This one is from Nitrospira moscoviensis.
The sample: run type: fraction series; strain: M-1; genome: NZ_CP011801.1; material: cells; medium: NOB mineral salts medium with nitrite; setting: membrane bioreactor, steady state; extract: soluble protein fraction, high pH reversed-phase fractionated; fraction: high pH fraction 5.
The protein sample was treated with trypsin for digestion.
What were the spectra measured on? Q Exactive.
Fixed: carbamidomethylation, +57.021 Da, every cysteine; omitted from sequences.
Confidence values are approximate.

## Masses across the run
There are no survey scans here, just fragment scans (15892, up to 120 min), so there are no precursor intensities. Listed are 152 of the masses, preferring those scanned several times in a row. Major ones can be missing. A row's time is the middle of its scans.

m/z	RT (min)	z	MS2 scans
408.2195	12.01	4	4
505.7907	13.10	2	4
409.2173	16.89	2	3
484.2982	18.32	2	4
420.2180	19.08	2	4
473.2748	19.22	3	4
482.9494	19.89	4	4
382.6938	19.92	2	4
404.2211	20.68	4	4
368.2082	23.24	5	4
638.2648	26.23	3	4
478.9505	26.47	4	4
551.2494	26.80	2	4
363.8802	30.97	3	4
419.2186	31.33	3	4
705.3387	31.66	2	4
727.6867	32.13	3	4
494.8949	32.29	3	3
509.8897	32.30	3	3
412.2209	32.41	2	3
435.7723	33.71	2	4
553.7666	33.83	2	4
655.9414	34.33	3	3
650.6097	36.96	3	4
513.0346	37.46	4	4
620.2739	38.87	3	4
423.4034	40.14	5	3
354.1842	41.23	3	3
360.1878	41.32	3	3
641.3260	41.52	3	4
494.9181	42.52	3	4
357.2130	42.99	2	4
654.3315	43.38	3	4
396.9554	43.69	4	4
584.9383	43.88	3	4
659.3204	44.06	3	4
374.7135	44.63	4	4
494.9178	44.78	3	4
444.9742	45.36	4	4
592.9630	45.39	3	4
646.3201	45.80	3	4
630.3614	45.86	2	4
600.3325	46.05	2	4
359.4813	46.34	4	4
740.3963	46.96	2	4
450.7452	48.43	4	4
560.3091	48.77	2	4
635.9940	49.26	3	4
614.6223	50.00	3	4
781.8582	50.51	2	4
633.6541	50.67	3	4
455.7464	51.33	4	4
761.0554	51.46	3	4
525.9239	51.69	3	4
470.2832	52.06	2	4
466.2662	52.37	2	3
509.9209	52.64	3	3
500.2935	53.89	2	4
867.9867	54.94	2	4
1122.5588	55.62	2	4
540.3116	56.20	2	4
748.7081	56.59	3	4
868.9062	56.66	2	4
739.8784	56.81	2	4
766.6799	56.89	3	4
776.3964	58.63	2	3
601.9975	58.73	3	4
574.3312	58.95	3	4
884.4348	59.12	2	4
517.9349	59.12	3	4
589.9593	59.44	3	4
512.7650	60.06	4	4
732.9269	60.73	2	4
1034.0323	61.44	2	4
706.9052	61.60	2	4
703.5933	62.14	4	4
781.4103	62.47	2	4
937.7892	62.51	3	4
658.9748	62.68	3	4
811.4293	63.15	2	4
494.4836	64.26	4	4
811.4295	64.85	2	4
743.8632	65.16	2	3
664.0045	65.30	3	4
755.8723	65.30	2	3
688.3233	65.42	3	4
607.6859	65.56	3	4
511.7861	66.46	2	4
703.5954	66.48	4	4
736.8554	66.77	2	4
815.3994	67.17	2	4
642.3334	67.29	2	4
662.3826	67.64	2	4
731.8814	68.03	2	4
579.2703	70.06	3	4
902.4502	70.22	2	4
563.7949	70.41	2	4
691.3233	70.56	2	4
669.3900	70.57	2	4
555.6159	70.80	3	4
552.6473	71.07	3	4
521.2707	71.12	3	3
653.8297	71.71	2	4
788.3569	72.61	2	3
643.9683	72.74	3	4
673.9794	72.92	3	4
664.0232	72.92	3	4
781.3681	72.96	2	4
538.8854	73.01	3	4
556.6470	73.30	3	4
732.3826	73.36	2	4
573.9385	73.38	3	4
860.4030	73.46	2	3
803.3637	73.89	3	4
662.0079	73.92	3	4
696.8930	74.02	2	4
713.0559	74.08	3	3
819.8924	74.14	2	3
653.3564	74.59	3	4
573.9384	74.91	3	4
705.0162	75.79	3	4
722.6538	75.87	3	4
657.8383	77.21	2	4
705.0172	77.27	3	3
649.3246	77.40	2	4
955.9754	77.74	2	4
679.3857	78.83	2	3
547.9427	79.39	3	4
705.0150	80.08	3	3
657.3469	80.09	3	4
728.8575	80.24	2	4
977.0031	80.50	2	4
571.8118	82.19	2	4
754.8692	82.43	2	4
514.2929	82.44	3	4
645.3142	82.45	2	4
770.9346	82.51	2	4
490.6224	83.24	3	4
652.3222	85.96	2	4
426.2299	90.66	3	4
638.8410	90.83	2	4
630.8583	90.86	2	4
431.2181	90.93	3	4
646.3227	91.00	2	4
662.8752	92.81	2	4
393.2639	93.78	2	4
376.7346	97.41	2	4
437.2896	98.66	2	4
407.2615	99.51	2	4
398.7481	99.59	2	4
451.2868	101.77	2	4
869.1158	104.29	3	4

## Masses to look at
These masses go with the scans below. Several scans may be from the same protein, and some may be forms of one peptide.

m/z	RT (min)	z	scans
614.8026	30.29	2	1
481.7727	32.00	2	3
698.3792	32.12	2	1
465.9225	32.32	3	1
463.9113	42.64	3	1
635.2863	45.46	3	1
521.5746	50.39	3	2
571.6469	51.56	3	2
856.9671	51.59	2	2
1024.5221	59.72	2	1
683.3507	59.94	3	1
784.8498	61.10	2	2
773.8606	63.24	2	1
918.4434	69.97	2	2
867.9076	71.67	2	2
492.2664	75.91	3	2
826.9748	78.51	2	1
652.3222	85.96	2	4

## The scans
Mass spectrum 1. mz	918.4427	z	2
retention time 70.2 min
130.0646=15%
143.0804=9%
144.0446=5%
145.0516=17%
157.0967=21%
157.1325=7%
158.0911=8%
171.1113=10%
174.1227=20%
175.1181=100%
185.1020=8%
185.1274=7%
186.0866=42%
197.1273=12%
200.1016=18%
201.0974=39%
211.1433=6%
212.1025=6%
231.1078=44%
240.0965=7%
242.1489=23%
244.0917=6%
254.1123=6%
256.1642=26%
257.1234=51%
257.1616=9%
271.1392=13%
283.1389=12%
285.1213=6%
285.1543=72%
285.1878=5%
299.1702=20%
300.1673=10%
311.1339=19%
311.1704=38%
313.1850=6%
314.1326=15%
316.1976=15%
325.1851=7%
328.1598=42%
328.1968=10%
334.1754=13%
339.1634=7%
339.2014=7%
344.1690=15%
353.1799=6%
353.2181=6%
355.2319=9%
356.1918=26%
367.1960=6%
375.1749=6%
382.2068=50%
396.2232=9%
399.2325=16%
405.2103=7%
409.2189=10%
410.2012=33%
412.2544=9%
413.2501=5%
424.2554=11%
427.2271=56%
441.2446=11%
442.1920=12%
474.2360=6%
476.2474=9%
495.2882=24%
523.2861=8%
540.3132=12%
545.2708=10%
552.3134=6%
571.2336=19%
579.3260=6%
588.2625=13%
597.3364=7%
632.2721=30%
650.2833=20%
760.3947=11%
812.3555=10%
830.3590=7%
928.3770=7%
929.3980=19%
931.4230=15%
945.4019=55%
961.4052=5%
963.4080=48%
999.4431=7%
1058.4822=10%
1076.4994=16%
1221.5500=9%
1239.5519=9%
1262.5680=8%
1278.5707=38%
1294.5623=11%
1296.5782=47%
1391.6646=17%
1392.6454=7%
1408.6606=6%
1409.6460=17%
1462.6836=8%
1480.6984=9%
Matches:
#1 VGQAAIGYIPTDQEW(+31.99)R (80%)
From: Putative Nitrite oxidoreductase, beta subunit (NITMOv2_4533, A0A0K2GJX9), if the peptide is right
Fragment ions: 143.0804 is int. AA, 157.0967 is b2, 157.1325 is int. AI-CO, 158.0911 is y1-NH3, 171.1113 is int. IG, 175.1181 is y1, 185.1274 is int. AI, 186.0866 is int. GQ, 200.1016 is int. QA, 211.1433 is int. IP, 242.1489 is int. AIG, 244.0917 is int. DQ, 256.1642 is int. AAI, 257.1234 is int. GQA, 257.1616 is a3, 271.1392 is int. QAA, 285.1543 is b3, 313.1850 is int. AAIG, 314.1326 is int. PTD, 328.1598 is int. GQAA, 328.1968 is a4, 334.1754 is int. IGY, 339.1634 is b4-NH3, 356.1918 is b4, 375.1749 is y2-H2O, 399.2325 is a5, 405.2103 is int. AIGY, 409.2189 is b5-H2O, 410.2012 is b5-NH3, 427.2271 is b5, 442.1920 is int. PTDQ, 523.2861 is b6-NH3, 540.3132 is b6, 571.2336 is int. PTDQE, 579.3260 is b7-H2O, 597.3364 is b7, 632.2721 is y4-H2O, 650.2833 is y4, 760.3947 is b8, 945.4019 is y7-H2O, 963.4080 is y7, 1058.4822 is y8-H2O, 1076.4994 is y8, 1221.5500 is y9-H2O, 1239.5519 is y9, 1278.5707 is y10-H2O, 1296.5782 is y10, 1391.6646 is y11-H2O, 1392.6454 is y11-NH3, 1409.6460 is y11, 1462.6836 is y12-H2O, 1480.6984 is y12

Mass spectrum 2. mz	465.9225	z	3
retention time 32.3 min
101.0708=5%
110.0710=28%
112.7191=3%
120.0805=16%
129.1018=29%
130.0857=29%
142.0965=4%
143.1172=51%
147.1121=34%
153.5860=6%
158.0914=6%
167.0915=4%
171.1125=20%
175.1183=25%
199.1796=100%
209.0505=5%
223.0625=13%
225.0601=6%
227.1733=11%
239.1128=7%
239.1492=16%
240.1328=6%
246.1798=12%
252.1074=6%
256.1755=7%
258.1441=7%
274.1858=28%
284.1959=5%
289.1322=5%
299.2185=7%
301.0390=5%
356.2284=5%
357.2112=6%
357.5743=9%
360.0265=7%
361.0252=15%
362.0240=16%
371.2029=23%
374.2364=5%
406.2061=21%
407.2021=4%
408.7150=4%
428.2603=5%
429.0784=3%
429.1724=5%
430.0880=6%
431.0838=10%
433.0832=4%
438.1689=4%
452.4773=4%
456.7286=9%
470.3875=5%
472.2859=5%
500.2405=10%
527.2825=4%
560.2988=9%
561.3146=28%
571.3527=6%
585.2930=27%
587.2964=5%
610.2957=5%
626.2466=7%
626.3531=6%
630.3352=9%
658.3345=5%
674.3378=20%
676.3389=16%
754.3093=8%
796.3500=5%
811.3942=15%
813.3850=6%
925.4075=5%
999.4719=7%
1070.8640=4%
Matches:
#1 LIGLSTHNADQVK (99%)
From: Thiamine-phosphate synthase (thiE, A0A0K2GC15)
Fragment ions: 101.0708 is Imm-Q, 110.0710 is Imm-H, 129.1018 is y1-H2O, 130.0857 is y1-NH3, 147.1121 is y1, 199.1796 is a2, 227.1733 is b2, 240.1328 is int. GLS-H2O, 246.1798 is y2, 258.1441 is int. GLS, 284.1959 is b3, 356.2284 is y3-H2O, 357.2112 is y3-NH3, 374.2364 is y3, 406.2061 is y7^2, 429.1724 is int. NADQ, 438.1689 is int. HNAD, 456.7286 is y8^2, 500.2405 is y9^2, 560.2988 is y5, 585.2930 is y11^2, 674.3378 is y6, 811.3942 is y7, 999.4719 is y9

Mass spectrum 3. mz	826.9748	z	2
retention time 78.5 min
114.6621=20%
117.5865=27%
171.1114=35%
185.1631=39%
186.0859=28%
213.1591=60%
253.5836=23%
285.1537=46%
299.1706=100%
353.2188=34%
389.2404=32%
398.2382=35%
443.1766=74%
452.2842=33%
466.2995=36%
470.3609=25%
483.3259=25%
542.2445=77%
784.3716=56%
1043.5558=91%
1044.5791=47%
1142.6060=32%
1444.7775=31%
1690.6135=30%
Matches:
#1 LGQVLVPTEDVIEIK (90%)
From: Transcription termination/antitermination protein NusG (nusG, A0A0K2G9J3)
Fragment ions: 171.1114 is b2, 285.1537 is int. GQV, 299.1706 is b3, 389.2404 is y3, 398.2382 is b4, 443.1766 is int. PTED, 542.2445 is int. PTEDV, 1043.5558 is y9

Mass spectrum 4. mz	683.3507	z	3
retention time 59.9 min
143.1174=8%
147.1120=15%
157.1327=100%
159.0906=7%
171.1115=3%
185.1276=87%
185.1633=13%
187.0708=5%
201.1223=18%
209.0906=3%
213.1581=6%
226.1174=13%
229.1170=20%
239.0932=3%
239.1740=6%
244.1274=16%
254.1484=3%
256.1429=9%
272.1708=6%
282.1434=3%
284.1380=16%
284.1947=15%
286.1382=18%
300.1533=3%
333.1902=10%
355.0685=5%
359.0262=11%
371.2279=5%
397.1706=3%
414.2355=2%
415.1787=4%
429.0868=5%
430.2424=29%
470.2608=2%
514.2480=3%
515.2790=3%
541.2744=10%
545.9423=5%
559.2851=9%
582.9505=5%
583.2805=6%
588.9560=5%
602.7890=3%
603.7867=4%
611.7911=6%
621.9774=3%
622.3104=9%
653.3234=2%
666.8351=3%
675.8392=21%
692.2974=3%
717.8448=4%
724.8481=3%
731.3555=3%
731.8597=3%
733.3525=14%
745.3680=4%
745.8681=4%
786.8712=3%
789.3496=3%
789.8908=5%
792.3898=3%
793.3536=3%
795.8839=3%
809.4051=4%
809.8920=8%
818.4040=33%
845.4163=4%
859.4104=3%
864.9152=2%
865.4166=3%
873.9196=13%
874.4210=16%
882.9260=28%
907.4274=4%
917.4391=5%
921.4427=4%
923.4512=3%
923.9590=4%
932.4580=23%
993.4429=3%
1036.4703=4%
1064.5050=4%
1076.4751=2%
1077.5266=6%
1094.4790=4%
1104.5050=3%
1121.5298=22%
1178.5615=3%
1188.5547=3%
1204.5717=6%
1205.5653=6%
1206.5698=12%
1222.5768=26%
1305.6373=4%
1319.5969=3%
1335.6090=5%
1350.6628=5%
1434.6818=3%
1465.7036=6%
Matches:
#1 ALVEGIDKTGFSRDEPWK (99%)
From: Putative Nitrite oxidoreductase, beta subunit (NITMOv2_4533, A0A0K2GJX9)
Fragment ions: 143.1174 is int. GI-CO, 147.1120 is y1, 157.1327 is a2, 159.0906 is Imm-W, 171.1115 is int. GI, 185.1276 is b2, 185.1633 is int. LV-CO, 187.0708 is int. EG, 201.1223 is int. VE-CO, 213.1581 is int. LV, 229.1170 is int. VE, 244.1274 is int. DK, 256.1429 is int. PW-CO, 282.1434 is int. EGI-H2O, 284.1380 is int. PW, 284.1947 is b3, 286.1382 is int. VEG, 300.1533 is int. EGI, 333.1902 is y2, 415.1787 is int. EGID, 430.2424 is y3, 470.2608 is b5, 541.2744 is y4-H2O, 559.2851 is y4, 588.9560 is y15^3, 602.7890 is y10-H2O^2, 611.7911 is y10^2, 621.9774 is y16^3, 666.8351 is y11-H2O^2, 675.8392 is y11^2, 733.3525 is y12^2, 789.8908 is y13^2, 809.4051 is y14-H2O^2, 818.4040 is y14^2, 873.9196 is y15-H2O^2, 874.4210 is y15-H2O^2 iso1, 882.9260 is y15^2, 917.4391 is y7, 923.4512 is y16-H2O^2, 923.9590 is y16-H2O^2 iso1, 932.4580 is y16^2, 1064.5050 is y8, 1104.5050 is y9-NH3, 1121.5298 is y9, 1204.5717 is y10-H2O, 1205.5653 is y10-H2O iso1, 1222.5768 is y10, 1350.6628 is y11, 1465.7036 is y12

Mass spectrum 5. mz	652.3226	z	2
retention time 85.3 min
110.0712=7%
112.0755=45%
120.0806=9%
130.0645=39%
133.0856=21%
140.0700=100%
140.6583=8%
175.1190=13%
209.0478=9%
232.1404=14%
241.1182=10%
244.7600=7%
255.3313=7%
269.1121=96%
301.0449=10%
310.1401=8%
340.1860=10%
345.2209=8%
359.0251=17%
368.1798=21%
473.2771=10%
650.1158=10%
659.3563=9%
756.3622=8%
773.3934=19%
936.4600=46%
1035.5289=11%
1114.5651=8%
Matches:
#1 (+42.01)-PEVYNWQLGR (99%)
From: Putative Nitrite oxidoreductase, beta subunit (NITMOv2_4533, A0A0K2GJX9)
Fragment ions: 112.0755 is a1, 140.0700 is b1, 175.1190 is y1, 232.1404 is y2, 241.1182 is a2, 269.1121 is b2, 340.1860 is a3, 345.2209 is y3, 368.1798 is b3, 473.2771 is y4, 659.3563 is y5, 756.3622 is y6-NH3, 773.3934 is y6, 936.4600 is y7, 1035.5289 is y8

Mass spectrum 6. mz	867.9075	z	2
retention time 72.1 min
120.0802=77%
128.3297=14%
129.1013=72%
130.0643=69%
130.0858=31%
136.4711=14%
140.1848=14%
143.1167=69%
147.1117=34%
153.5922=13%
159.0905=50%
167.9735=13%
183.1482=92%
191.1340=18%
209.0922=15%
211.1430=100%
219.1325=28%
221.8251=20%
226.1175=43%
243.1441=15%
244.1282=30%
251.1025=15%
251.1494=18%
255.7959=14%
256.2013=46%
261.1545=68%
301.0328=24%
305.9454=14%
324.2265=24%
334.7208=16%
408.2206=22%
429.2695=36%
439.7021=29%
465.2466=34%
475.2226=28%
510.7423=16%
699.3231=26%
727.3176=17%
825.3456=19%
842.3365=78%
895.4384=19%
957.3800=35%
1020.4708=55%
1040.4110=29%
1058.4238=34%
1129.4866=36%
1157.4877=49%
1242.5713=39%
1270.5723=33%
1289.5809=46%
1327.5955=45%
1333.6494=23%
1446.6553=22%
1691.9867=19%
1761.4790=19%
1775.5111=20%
Matches:
#1 RFEMYN(+0.98)DTVLGFNK (98%)
From: Putative Nitrite oxidoreductase, beta subunit (NITMOv2_4533, A0A0K2GJX9)
Fragment ions: 120.0802 is Imm-F, 129.1013 is y1-H2O, 130.0858 is y1-NH3, 147.1117 is y1, 243.1441 is y2-H2O, 244.1282 is y2-NH3, 261.1545 is y2, 408.2206 is y3, 465.2466 is y4, 699.3231 is a5, 727.3176 is b5, 842.3365 is b6, 957.3800 is b7, 1040.4110 is b8-H2O, 1058.4238 is b8, 1129.4866 is a9, 1157.4877 is b9, 1242.5713 is a10, 1270.5723 is b10, 1327.5955 is b11

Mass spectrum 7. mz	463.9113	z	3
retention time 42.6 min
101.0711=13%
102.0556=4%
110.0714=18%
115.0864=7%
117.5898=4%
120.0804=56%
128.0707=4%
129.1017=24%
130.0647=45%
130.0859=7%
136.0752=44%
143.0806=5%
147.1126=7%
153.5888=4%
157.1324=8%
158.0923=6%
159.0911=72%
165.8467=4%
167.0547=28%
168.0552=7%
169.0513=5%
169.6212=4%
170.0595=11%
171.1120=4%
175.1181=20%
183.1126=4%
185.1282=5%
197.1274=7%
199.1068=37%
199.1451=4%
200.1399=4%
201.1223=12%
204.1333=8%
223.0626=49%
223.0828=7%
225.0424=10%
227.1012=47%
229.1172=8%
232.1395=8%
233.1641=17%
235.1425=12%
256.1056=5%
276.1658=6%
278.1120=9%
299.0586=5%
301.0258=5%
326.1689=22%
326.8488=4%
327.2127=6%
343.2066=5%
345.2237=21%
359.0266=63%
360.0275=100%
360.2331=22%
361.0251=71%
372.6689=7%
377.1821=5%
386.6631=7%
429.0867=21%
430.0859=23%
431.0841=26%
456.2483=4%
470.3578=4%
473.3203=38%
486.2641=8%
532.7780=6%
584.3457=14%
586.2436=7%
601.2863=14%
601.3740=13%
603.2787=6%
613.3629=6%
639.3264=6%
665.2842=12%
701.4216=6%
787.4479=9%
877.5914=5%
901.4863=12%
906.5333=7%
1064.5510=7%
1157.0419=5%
Matches:
#1 PEVYNWQLGRK (99%)
From: Putative Nitrite oxidoreductase, beta subunit (NITMOv2_4533, A0A0K2GJX9)
Fragment ions: 101.0711 is Imm-Q, 102.0556 is Imm-E, 129.1017 is y1-H2O, 130.0859 is y1-NH3, 136.0752 is Imm-Y, 147.1126 is y1, 159.0911 is Imm-W, 199.1068 is a2, 227.1012 is b2, 326.1689 is b3, 327.2127 is int. LGR, 343.2066 is y3-NH3, 360.2331 is y3, 377.1821 is int. VYN, 473.3203 is y4, 532.7780 is y8^2, 584.3457 is y5-NH3, 586.2436 is b5-NH3, 601.3740 is y5, 603.2787 is b5, 787.4479 is y6, 901.4863 is y7, 1064.5510 is y8

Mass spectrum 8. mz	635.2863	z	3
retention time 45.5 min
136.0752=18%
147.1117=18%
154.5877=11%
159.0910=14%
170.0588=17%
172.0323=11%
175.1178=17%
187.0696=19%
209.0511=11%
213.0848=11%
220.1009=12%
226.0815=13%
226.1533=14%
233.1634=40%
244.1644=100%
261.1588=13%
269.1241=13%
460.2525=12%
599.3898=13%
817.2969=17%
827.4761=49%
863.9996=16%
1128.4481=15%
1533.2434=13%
Matches: no reliable match

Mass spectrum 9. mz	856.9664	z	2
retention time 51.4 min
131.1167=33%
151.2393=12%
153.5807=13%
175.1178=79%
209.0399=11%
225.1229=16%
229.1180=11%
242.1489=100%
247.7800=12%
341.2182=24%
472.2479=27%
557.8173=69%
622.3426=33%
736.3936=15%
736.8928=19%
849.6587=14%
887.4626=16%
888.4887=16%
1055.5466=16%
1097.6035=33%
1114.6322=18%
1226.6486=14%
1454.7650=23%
Matches:
#1 IQVEEPIYIRPAER (90%)
From: Putative Nitrite oxidoreductase, beta subunit (NITMOv2_4533, A0A0K2GJX9)
Fragment ions: 175.1178 is y1, 225.1229 is b2-NH3, 229.1180 is int. VE, 242.1489 is b2, 341.2182 is b3, 472.2479 is y4, 557.8173 is y9^2, 622.3426 is y10^2, 736.3936 is y12^2, 736.8928 is y12^2 iso1, 887.4626 is y7-NH3, 1097.6035 is y9-NH3, 1114.6322 is y9, 1226.6486 is y10-NH3, 1454.7650 is y12-NH3

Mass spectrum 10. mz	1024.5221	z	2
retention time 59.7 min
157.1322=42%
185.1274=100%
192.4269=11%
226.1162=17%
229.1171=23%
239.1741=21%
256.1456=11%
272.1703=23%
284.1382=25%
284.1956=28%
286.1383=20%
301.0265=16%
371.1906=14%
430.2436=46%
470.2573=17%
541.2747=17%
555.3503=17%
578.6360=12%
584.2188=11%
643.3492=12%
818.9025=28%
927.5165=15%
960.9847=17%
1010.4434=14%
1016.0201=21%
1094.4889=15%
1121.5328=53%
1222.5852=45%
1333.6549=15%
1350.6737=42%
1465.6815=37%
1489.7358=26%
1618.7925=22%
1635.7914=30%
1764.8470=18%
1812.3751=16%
The same neutral mass as scan 4, at another charge and at about the same time. Shared peaks include that scan's b2, b3, b5, y3, y9, y10, y11 and y12.
Matches:
#1 ALVEGIDKTGFSRDEPWK (99%)
From: Putative Nitrite oxidoreductase, beta subunit (NITMOv2_4533, A0A0K2GJX9)
Fragment ions: 157.1322 is a2, 185.1274 is b2, 229.1171 is int. VE, 256.1456 is int. PW-CO, 284.1382 is int. PW, 284.1956 is b3, 286.1383 is int. VEG, 430.2436 is y3, 470.2573 is b5, 541.2747 is y4-H2O, 927.5165 is b9, 1016.0201 is precursor-NH3^2, 1121.5328 is y9, 1222.5852 is y10, 1333.6549 is y11-NH3, 1350.6737 is y11, 1465.6815 is y12, 1489.7358 is b14, 1618.7925 is b15, 1635.7914 is y14, 1764.8470 is y15

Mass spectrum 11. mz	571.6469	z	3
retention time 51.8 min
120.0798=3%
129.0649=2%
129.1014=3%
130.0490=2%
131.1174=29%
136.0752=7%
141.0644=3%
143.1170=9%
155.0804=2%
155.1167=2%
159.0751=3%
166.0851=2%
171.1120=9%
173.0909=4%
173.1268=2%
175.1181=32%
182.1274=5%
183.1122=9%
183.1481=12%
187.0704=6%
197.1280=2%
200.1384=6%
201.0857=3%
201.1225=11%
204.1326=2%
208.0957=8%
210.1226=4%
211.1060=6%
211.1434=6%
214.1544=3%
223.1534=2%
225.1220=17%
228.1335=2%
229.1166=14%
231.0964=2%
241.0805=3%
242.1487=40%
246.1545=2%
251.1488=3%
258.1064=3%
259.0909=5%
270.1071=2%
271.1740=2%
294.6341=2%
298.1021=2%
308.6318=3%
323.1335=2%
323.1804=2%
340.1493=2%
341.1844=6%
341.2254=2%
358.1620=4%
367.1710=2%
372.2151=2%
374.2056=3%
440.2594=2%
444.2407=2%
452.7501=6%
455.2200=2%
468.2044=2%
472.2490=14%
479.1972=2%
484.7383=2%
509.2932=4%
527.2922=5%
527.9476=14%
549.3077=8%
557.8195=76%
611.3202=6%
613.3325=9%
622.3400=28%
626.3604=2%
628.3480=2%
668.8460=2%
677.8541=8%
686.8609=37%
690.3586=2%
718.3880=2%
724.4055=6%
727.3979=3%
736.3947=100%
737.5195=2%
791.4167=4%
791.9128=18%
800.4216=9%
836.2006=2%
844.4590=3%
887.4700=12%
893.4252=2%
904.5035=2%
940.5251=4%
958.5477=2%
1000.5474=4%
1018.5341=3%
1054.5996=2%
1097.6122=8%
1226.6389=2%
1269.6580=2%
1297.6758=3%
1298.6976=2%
Same neutral mass as scan 9, at another charge and at about the same time. The peaks in common include that scan's b2, y1, y4, y9^2, y10^2 and y12^2.
Matches:
#1 IQVEEPIYIRPAER (99%)
From: Putative Nitrite oxidoreductase, beta subunit (NITMOv2_4533, A0A0K2GJX9)
Fragment ions: 136.0752 is Imm-Y, 173.0909 is int. AE-CO, 175.1181 is y1, 183.1481 is int. PI-CO, 200.1384 is int. QV-CO, 201.0857 is int. AE, 201.1225 is int. VE-CO, 211.1060 is int. VE-H2O, 211.1434 is int. PI, 214.1544 is a2, 225.1220 is b2-NH3, 228.1335 is int. QV, 229.1166 is int. VE, 231.0964 is int. EE-CO, 241.0805 is int. EE-H2O, 242.1487 is b2, 259.0909 is int. EE, 340.1493 is int. VEE-H2O, 358.1620 is int. VEE, 374.2056 is int. PIY, 444.2407 is y7-NH3^2, 452.7501 is y7^2, 455.2200 is y4-NH3, 472.2490 is y4, 509.2932 is y8^2, 549.3077 is y9-NH3^2, 557.8195 is y9^2, 611.3202 is y5-NH3, 613.3325 is y10-H2O^2, 622.3400 is y10^2, 628.3480 is y5, 677.8541 is y11-H2O^2, 686.8609 is y11^2, 724.4055 is y6-NH3, 736.3947 is y12^2, 791.9128 is y13-NH3^2, 800.4216 is y13^2, 887.4700 is y7-NH3, 904.5035 is y7, 1000.5474 is y8-NH3, 1097.6122 is y9-NH3, 1226.6389 is y10-NH3

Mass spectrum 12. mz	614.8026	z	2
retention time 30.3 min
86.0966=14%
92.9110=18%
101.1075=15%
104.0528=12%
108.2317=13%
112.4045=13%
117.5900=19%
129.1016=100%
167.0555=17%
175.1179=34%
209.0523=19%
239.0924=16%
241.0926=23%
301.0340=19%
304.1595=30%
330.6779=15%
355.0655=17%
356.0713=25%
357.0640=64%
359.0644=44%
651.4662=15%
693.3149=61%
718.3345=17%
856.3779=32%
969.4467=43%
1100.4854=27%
Matches:
#1 KMLYPYEER (99%)
From: Putative Nitrite oxidoreductase, beta subunit (NITMOv2_4533, A0A0K2GJX9)
Fragment ions: 86.0966 is Imm-L/I, 101.1075 is a1, 104.0528 is Imm-M, 175.1179 is y1, 304.1595 is y2, 693.3149 is y5, 856.3779 is y6

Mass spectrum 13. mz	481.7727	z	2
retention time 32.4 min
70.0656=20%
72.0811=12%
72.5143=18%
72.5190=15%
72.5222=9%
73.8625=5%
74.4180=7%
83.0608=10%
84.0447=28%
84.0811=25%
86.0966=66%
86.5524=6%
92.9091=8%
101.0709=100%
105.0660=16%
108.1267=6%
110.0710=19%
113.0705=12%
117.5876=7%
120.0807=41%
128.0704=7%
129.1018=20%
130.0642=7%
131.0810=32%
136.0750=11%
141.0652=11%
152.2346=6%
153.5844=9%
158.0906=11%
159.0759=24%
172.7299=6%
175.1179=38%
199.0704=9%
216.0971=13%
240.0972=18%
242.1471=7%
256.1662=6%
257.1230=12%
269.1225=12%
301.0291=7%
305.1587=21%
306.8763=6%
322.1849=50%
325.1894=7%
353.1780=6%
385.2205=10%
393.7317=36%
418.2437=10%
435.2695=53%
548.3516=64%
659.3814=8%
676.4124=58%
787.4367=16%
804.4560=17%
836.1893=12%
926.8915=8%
Matches:
#1 ASQQIIFR (99%)
From: Putative Nitrite oxidoreductase, beta subunit (NITMOv2_4533, A0A0K2GJX9)
Fragment ions: 84.0447 is Imm-Q-NH3, 86.0966 is Imm-L/I, 101.0709 is Imm-Q, 120.0807 is Imm-F, 131.0810 is a2, 141.0652 is b2-H2O, 158.0906 is y1-NH3, 159.0759 is b2, 175.1179 is y1, 216.0971 is int. SQ, 242.1471 is int. QI, 257.1230 is int. QQ, 269.1225 is b3-H2O, 305.1587 is y2-NH3, 322.1849 is y2, 418.2437 is y3-NH3, 435.2695 is y3, 548.3516 is y4, 659.3814 is y5-NH3, 676.4124 is y5, 787.4367 is y6-NH3

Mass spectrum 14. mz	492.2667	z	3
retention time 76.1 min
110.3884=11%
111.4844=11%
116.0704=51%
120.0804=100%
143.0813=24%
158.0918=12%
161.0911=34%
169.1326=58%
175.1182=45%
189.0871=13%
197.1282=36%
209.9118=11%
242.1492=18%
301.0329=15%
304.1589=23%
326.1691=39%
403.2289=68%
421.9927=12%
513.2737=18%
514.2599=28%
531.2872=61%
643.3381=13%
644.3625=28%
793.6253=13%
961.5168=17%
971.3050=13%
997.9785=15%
Matches:
#1 STPVELGFLQVER (99%)
From: Transcription termination/antitermination protein NusG (nusG, A0A0K2G9J3)
Fragment ions: 120.0804 is Imm-F, 158.0918 is y1-NH3, 161.0911 is a2, 169.1326 is int. PV-CO, 175.1182 is y1, 189.0871 is b2, 197.1282 is int. PV, 242.1492 is int. LQ, 304.1589 is y2, 326.1691 is int. PVE, 403.2289 is y3, 513.2737 is y4-H2O, 514.2599 is b5, 531.2872 is y4, 644.3625 is y5

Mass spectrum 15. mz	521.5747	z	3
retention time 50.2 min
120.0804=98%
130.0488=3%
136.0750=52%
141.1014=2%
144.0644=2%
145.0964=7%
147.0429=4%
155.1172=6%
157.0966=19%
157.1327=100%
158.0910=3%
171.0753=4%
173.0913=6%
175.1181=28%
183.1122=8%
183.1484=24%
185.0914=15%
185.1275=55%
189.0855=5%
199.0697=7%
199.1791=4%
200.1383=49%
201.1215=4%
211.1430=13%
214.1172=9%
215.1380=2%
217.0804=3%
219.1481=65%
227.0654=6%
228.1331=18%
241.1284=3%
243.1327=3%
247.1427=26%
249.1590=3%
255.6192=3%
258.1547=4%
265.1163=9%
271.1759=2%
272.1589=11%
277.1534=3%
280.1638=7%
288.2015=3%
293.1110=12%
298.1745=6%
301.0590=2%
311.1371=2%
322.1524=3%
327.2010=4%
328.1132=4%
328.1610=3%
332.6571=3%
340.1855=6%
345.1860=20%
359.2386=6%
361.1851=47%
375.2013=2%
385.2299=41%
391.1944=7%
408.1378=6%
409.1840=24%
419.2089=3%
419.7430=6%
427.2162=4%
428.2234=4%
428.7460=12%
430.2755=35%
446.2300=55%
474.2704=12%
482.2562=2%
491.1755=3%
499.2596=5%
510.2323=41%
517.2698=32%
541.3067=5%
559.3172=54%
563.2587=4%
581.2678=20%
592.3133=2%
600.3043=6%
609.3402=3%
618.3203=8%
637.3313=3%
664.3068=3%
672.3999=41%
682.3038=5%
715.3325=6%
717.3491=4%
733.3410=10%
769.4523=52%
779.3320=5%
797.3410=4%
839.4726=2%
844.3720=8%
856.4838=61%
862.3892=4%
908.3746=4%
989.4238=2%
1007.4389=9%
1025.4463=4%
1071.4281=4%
Matches:
#1 FVNIYEDTATSM(+15.99)R (99%)
From: Putative Nitrite oxidoreductase, beta subunit (NITMOv2_4533, A0A0K2GJX9)
Fragment ions: 120.0804 is Imm-F, 136.0750 is Imm-Y, 158.0910 is y1-NH3, 175.1181 is y1, 219.1481 is a2, 247.1427 is b2, 255.6192 is y4^2, 258.1547 is y2-CH4SO, 322.1524 is y2, 327.2010 is int. VNI, 332.6571 is y6-H2O^2, 345.1860 is y3-CH4SO, 361.1851 is b3, 391.1944 is int. NIY, 408.1378 is int. YED, 409.1840 is y3, 446.2300 is y4-CH4SO, 474.2704 is b4, 510.2323 is y4, 517.2698 is y5-CH4SO, 563.2587 is y5-H2O, 581.2678 is y5, 609.3402 is a5, 618.3203 is y6-CH4SO, 637.3313 is b5, 664.3068 is y6-H2O, 733.3410 is y7-CH4SO, 779.3320 is y7-H2O, 797.3410 is y7, 862.3892 is y8-CH4SO, 908.3746 is y8-H2O, 1025.4463 is y9-CH4SO, 1071.4281 is y9-H2O
Apparently also in the isolation window: AISPLEAAIR [z=2] - 185.1275 is b2, 272.1589 is b3, 288.2015 is y2, 359.2386 is y3, 430.2755 is y4, 559.3172 is y5, 672.3999 is y6, 769.4523 is y7, 856.4838 is y8

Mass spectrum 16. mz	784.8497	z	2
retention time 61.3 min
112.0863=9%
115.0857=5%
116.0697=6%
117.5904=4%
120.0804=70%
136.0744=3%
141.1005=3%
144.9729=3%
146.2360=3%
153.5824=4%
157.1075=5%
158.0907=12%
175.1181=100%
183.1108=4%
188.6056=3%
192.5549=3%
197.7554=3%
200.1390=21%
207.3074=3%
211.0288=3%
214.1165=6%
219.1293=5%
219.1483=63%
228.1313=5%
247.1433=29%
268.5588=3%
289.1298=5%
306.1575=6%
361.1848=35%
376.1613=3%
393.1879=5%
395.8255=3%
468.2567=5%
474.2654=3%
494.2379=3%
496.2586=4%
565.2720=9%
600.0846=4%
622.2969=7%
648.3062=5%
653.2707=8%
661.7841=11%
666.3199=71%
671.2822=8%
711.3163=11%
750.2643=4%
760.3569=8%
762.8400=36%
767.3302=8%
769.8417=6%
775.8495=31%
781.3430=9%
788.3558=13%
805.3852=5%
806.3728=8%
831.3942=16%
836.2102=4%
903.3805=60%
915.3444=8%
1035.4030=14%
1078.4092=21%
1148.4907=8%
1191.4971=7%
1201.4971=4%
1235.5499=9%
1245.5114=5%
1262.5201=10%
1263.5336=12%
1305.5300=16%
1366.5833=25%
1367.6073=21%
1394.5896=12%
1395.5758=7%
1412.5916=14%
Compared with scan 15, the neutral mass is about 5.98 Da heavier. Shared peaks include that scan's b2, b3, b4 and y1.
Matches:
#1 FVNIYEDTATSMR with a sodium ion in place of a proton (+21.982 Da); the site is not settled (90%)
From: Putative Nitrite oxidoreductase, beta subunit (NITMOv2_4533, A0A0K2GJX9)
Fragment ions: 112.0863 is Imm-R-NH3, 120.0804 is Imm-F, 136.0744 is Imm-Y, 157.1075 is y1-H2O, 158.0907 is y1-NH3, 175.1181 is y1, 200.1390 is int. NI-CO, 214.1165 is int. VN, 219.1483 is a2, 228.1313 is int. NI, 247.1433 is b2, 289.1298 is y2-NH3, 306.1575 is y2, 361.1848 is b3, 376.1613 is y3-NH3, 393.1879 is y3, 474.2654 is b4, 494.2379 is y4, 565.2720 is y5, 648.3062 is y6-H2O, 653.2707 is y11-NH3^2, 661.7841 is y11^2, 666.3199 is y6, 711.3163 is y12^2, 760.3569 is a6, 775.8495 is precursor-H2O^2, 781.3430 is y7, 788.3558 is b6, 903.3805 is b7, 915.3444 is y8-NH3, 1078.4092 is y9-NH3, 1191.4971 is y10-NH3, 1235.5499 is a11, 1263.5336 is b11, 1305.5300 is y11-NH3, 1366.5833 is a12, 1394.5896 is b12

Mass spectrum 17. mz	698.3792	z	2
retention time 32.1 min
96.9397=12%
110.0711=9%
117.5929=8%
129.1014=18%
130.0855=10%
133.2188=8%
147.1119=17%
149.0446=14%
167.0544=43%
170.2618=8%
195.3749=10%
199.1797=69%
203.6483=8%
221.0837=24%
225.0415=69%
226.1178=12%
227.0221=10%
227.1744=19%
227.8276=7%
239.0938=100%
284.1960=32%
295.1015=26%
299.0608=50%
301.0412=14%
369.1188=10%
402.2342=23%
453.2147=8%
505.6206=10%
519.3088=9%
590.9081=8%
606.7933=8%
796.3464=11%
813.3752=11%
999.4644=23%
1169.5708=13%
The same neutral mass as scan 2, at another charge and at about the same time. Recurring here: that scan's b2, b3 and y1.
Matches:
#1 LIGLSTHNADQVK (90%)
From: Thiamine-phosphate synthase (thiE, A0A0K2GC15)
Fragment ions: 110.0711 is Imm-H, 129.1014 is y1-H2O, 130.0855 is y1-NH3, 147.1119 is y1, 199.1797 is a2, 227.1744 is b2, 284.1960 is b3, 1169.5708 is y11

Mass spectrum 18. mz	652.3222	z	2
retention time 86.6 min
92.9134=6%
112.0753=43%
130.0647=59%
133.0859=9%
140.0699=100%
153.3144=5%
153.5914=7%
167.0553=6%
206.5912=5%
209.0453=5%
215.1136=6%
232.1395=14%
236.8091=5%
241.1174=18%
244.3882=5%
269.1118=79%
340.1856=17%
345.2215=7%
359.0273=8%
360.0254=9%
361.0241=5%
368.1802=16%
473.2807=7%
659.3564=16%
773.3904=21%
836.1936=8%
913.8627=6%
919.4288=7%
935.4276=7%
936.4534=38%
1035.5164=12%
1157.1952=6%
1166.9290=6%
Same precursor as scan 5. Recurring here: that scan's b3, y2, y3, y4, y5, y6, y7 and y8.
Matches:
#1 (+42.01)-PEVYNWQLGR (99%)
From: Putative Nitrite oxidoreductase, beta subunit (NITMOv2_4533, A0A0K2GJX9)
Fragment ions: 112.0753 is a1, 140.0699 is b1, 215.1136 is y2-NH3, 232.1395 is y2, 241.1174 is a2, 269.1118 is b2, 340.1856 is a3, 345.2215 is y3, 368.1802 is b3, 473.2807 is y4, 659.3564 is y5, 773.3904 is y6, 919.4288 is y7-NH3, 936.4534 is y7, 1035.5164 is y8

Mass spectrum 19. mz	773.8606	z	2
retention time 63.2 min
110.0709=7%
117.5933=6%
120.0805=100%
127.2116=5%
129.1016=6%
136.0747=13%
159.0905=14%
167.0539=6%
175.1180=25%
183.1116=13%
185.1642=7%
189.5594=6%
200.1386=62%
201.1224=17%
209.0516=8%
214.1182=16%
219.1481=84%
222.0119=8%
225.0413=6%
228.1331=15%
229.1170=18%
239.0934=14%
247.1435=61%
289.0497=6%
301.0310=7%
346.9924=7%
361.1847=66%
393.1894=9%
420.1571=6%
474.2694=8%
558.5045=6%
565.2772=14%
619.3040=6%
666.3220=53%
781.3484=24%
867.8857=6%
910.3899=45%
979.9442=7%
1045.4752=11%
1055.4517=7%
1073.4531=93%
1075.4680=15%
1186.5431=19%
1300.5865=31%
Compared with scan 15, the neutral mass is about 16.00 Da lighter. Shared peaks include that scan's b2, b3, b4 and y1. Moved by the same mass: that scan's y3 to 393.1894, y5 to 565.2772, y7 to 781.3484.
Matches:
#1 FVNIYEDTATSMR (99%)
From: Putative Nitrite oxidoreductase, beta subunit (NITMOv2_4533, A0A0K2GJX9)
Fragment ions: 120.0805 is Imm-F, 136.0747 is Imm-Y, 175.1180 is y1, 200.1386 is int. NI-CO, 214.1182 is int. VN, 219.1481 is a2, 228.1331 is int. NI, 247.1435 is b2, 361.1847 is b3, 393.1894 is y3, 474.2694 is b4, 565.2772 is y5, 666.3220 is y6, 781.3484 is y7, 910.3899 is y8, 1055.4517 is y9-H2O, 1073.4531 is y9, 1186.5431 is y10, 1300.5865 is y11

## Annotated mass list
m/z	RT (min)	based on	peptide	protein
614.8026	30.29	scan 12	KMLYPYEER	Putative Nitrite oxidoreductase, beta subunit (A0A0K2GJX9)
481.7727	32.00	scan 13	ASQQIIFR	Putative Nitrite oxidoreductase, beta subunit (A0A0K2GJX9)
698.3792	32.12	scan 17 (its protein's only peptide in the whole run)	LIGLSTHNADQVK	thiE (rests on one peptide)
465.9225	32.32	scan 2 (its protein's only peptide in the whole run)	LIGLSTHNADQVK	thiE (rests on one peptide)
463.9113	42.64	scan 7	PEVYNWQLGRK	Putative Nitrite oxidoreductase, beta subunit (A0A0K2GJX9)
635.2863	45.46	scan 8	unknown	-
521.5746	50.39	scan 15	FVNIYEDTATSM(+15.99)R	Putative Nitrite oxidoreductase, beta subunit (A0A0K2GJX9)
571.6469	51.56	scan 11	IQVEEPIYIRPAER	Putative Nitrite oxidoreductase, beta subunit (A0A0K2GJX9)
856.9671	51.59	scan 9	IQVEEPIYIRPAER	Putative Nitrite oxidoreductase, beta subunit (A0A0K2GJX9)
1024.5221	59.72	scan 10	ALVEGIDKTGFSRDEPWK	Putative Nitrite oxidoreductase, beta subunit (A0A0K2GJX9)
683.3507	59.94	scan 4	ALVEGIDKTGFSRDEPWK	Putative Nitrite oxidoreductase, beta subunit (A0A0K2GJX9)
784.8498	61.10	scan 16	FVNIYEDTATSMR with a sodium ion in place of a proton (+21.982 Da); the site is not settled	Putative Nitrite oxidoreductase, beta subunit (A0A0K2GJX9)
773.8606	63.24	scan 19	FVNIYEDTATSMR	Putative Nitrite oxidoreductase, beta subunit (A0A0K2GJX9)
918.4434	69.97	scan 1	VGQAAIGYIPTDQEW(+31.99)R (uncertain)	Putative Nitrite oxidoreductase, beta subunit (A0A0K2GJX9), if the peptide is right
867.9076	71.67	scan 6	RFEMYN(+0.98)DTVLGFNK	Putative Nitrite oxidoreductase, beta subunit (A0A0K2GJX9)
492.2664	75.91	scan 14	STPVELGFLQVER	nusG
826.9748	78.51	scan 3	LGQVLVPTEDVIEIK	nusG
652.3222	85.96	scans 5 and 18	(+42.01)-PEVYNWQLGR	Putative Nitrite oxidoreductase, beta subunit (A0A0K2GJX9)

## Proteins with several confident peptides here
- Scans 3 and 14: 2 peptides of Transcription termination/antitermination protein NusG (nusG, A0A0K2G9J3). These scans cover residues 35-49 and 165-177 of its 178 residues.
- Scans 4, 5, 6, 7, 9, 10, 11, 12, 13, 15, 16, 18 and 19: 8 peptides of Putative Nitrite oxidoreductase, beta subunit (NITMOv2_4533, A0A0K2GJX9). These scans cover residues 2-20, 136-166, 366-373, 391-404 and 412-425 of its 429 residues. Scan 1 may belong here too.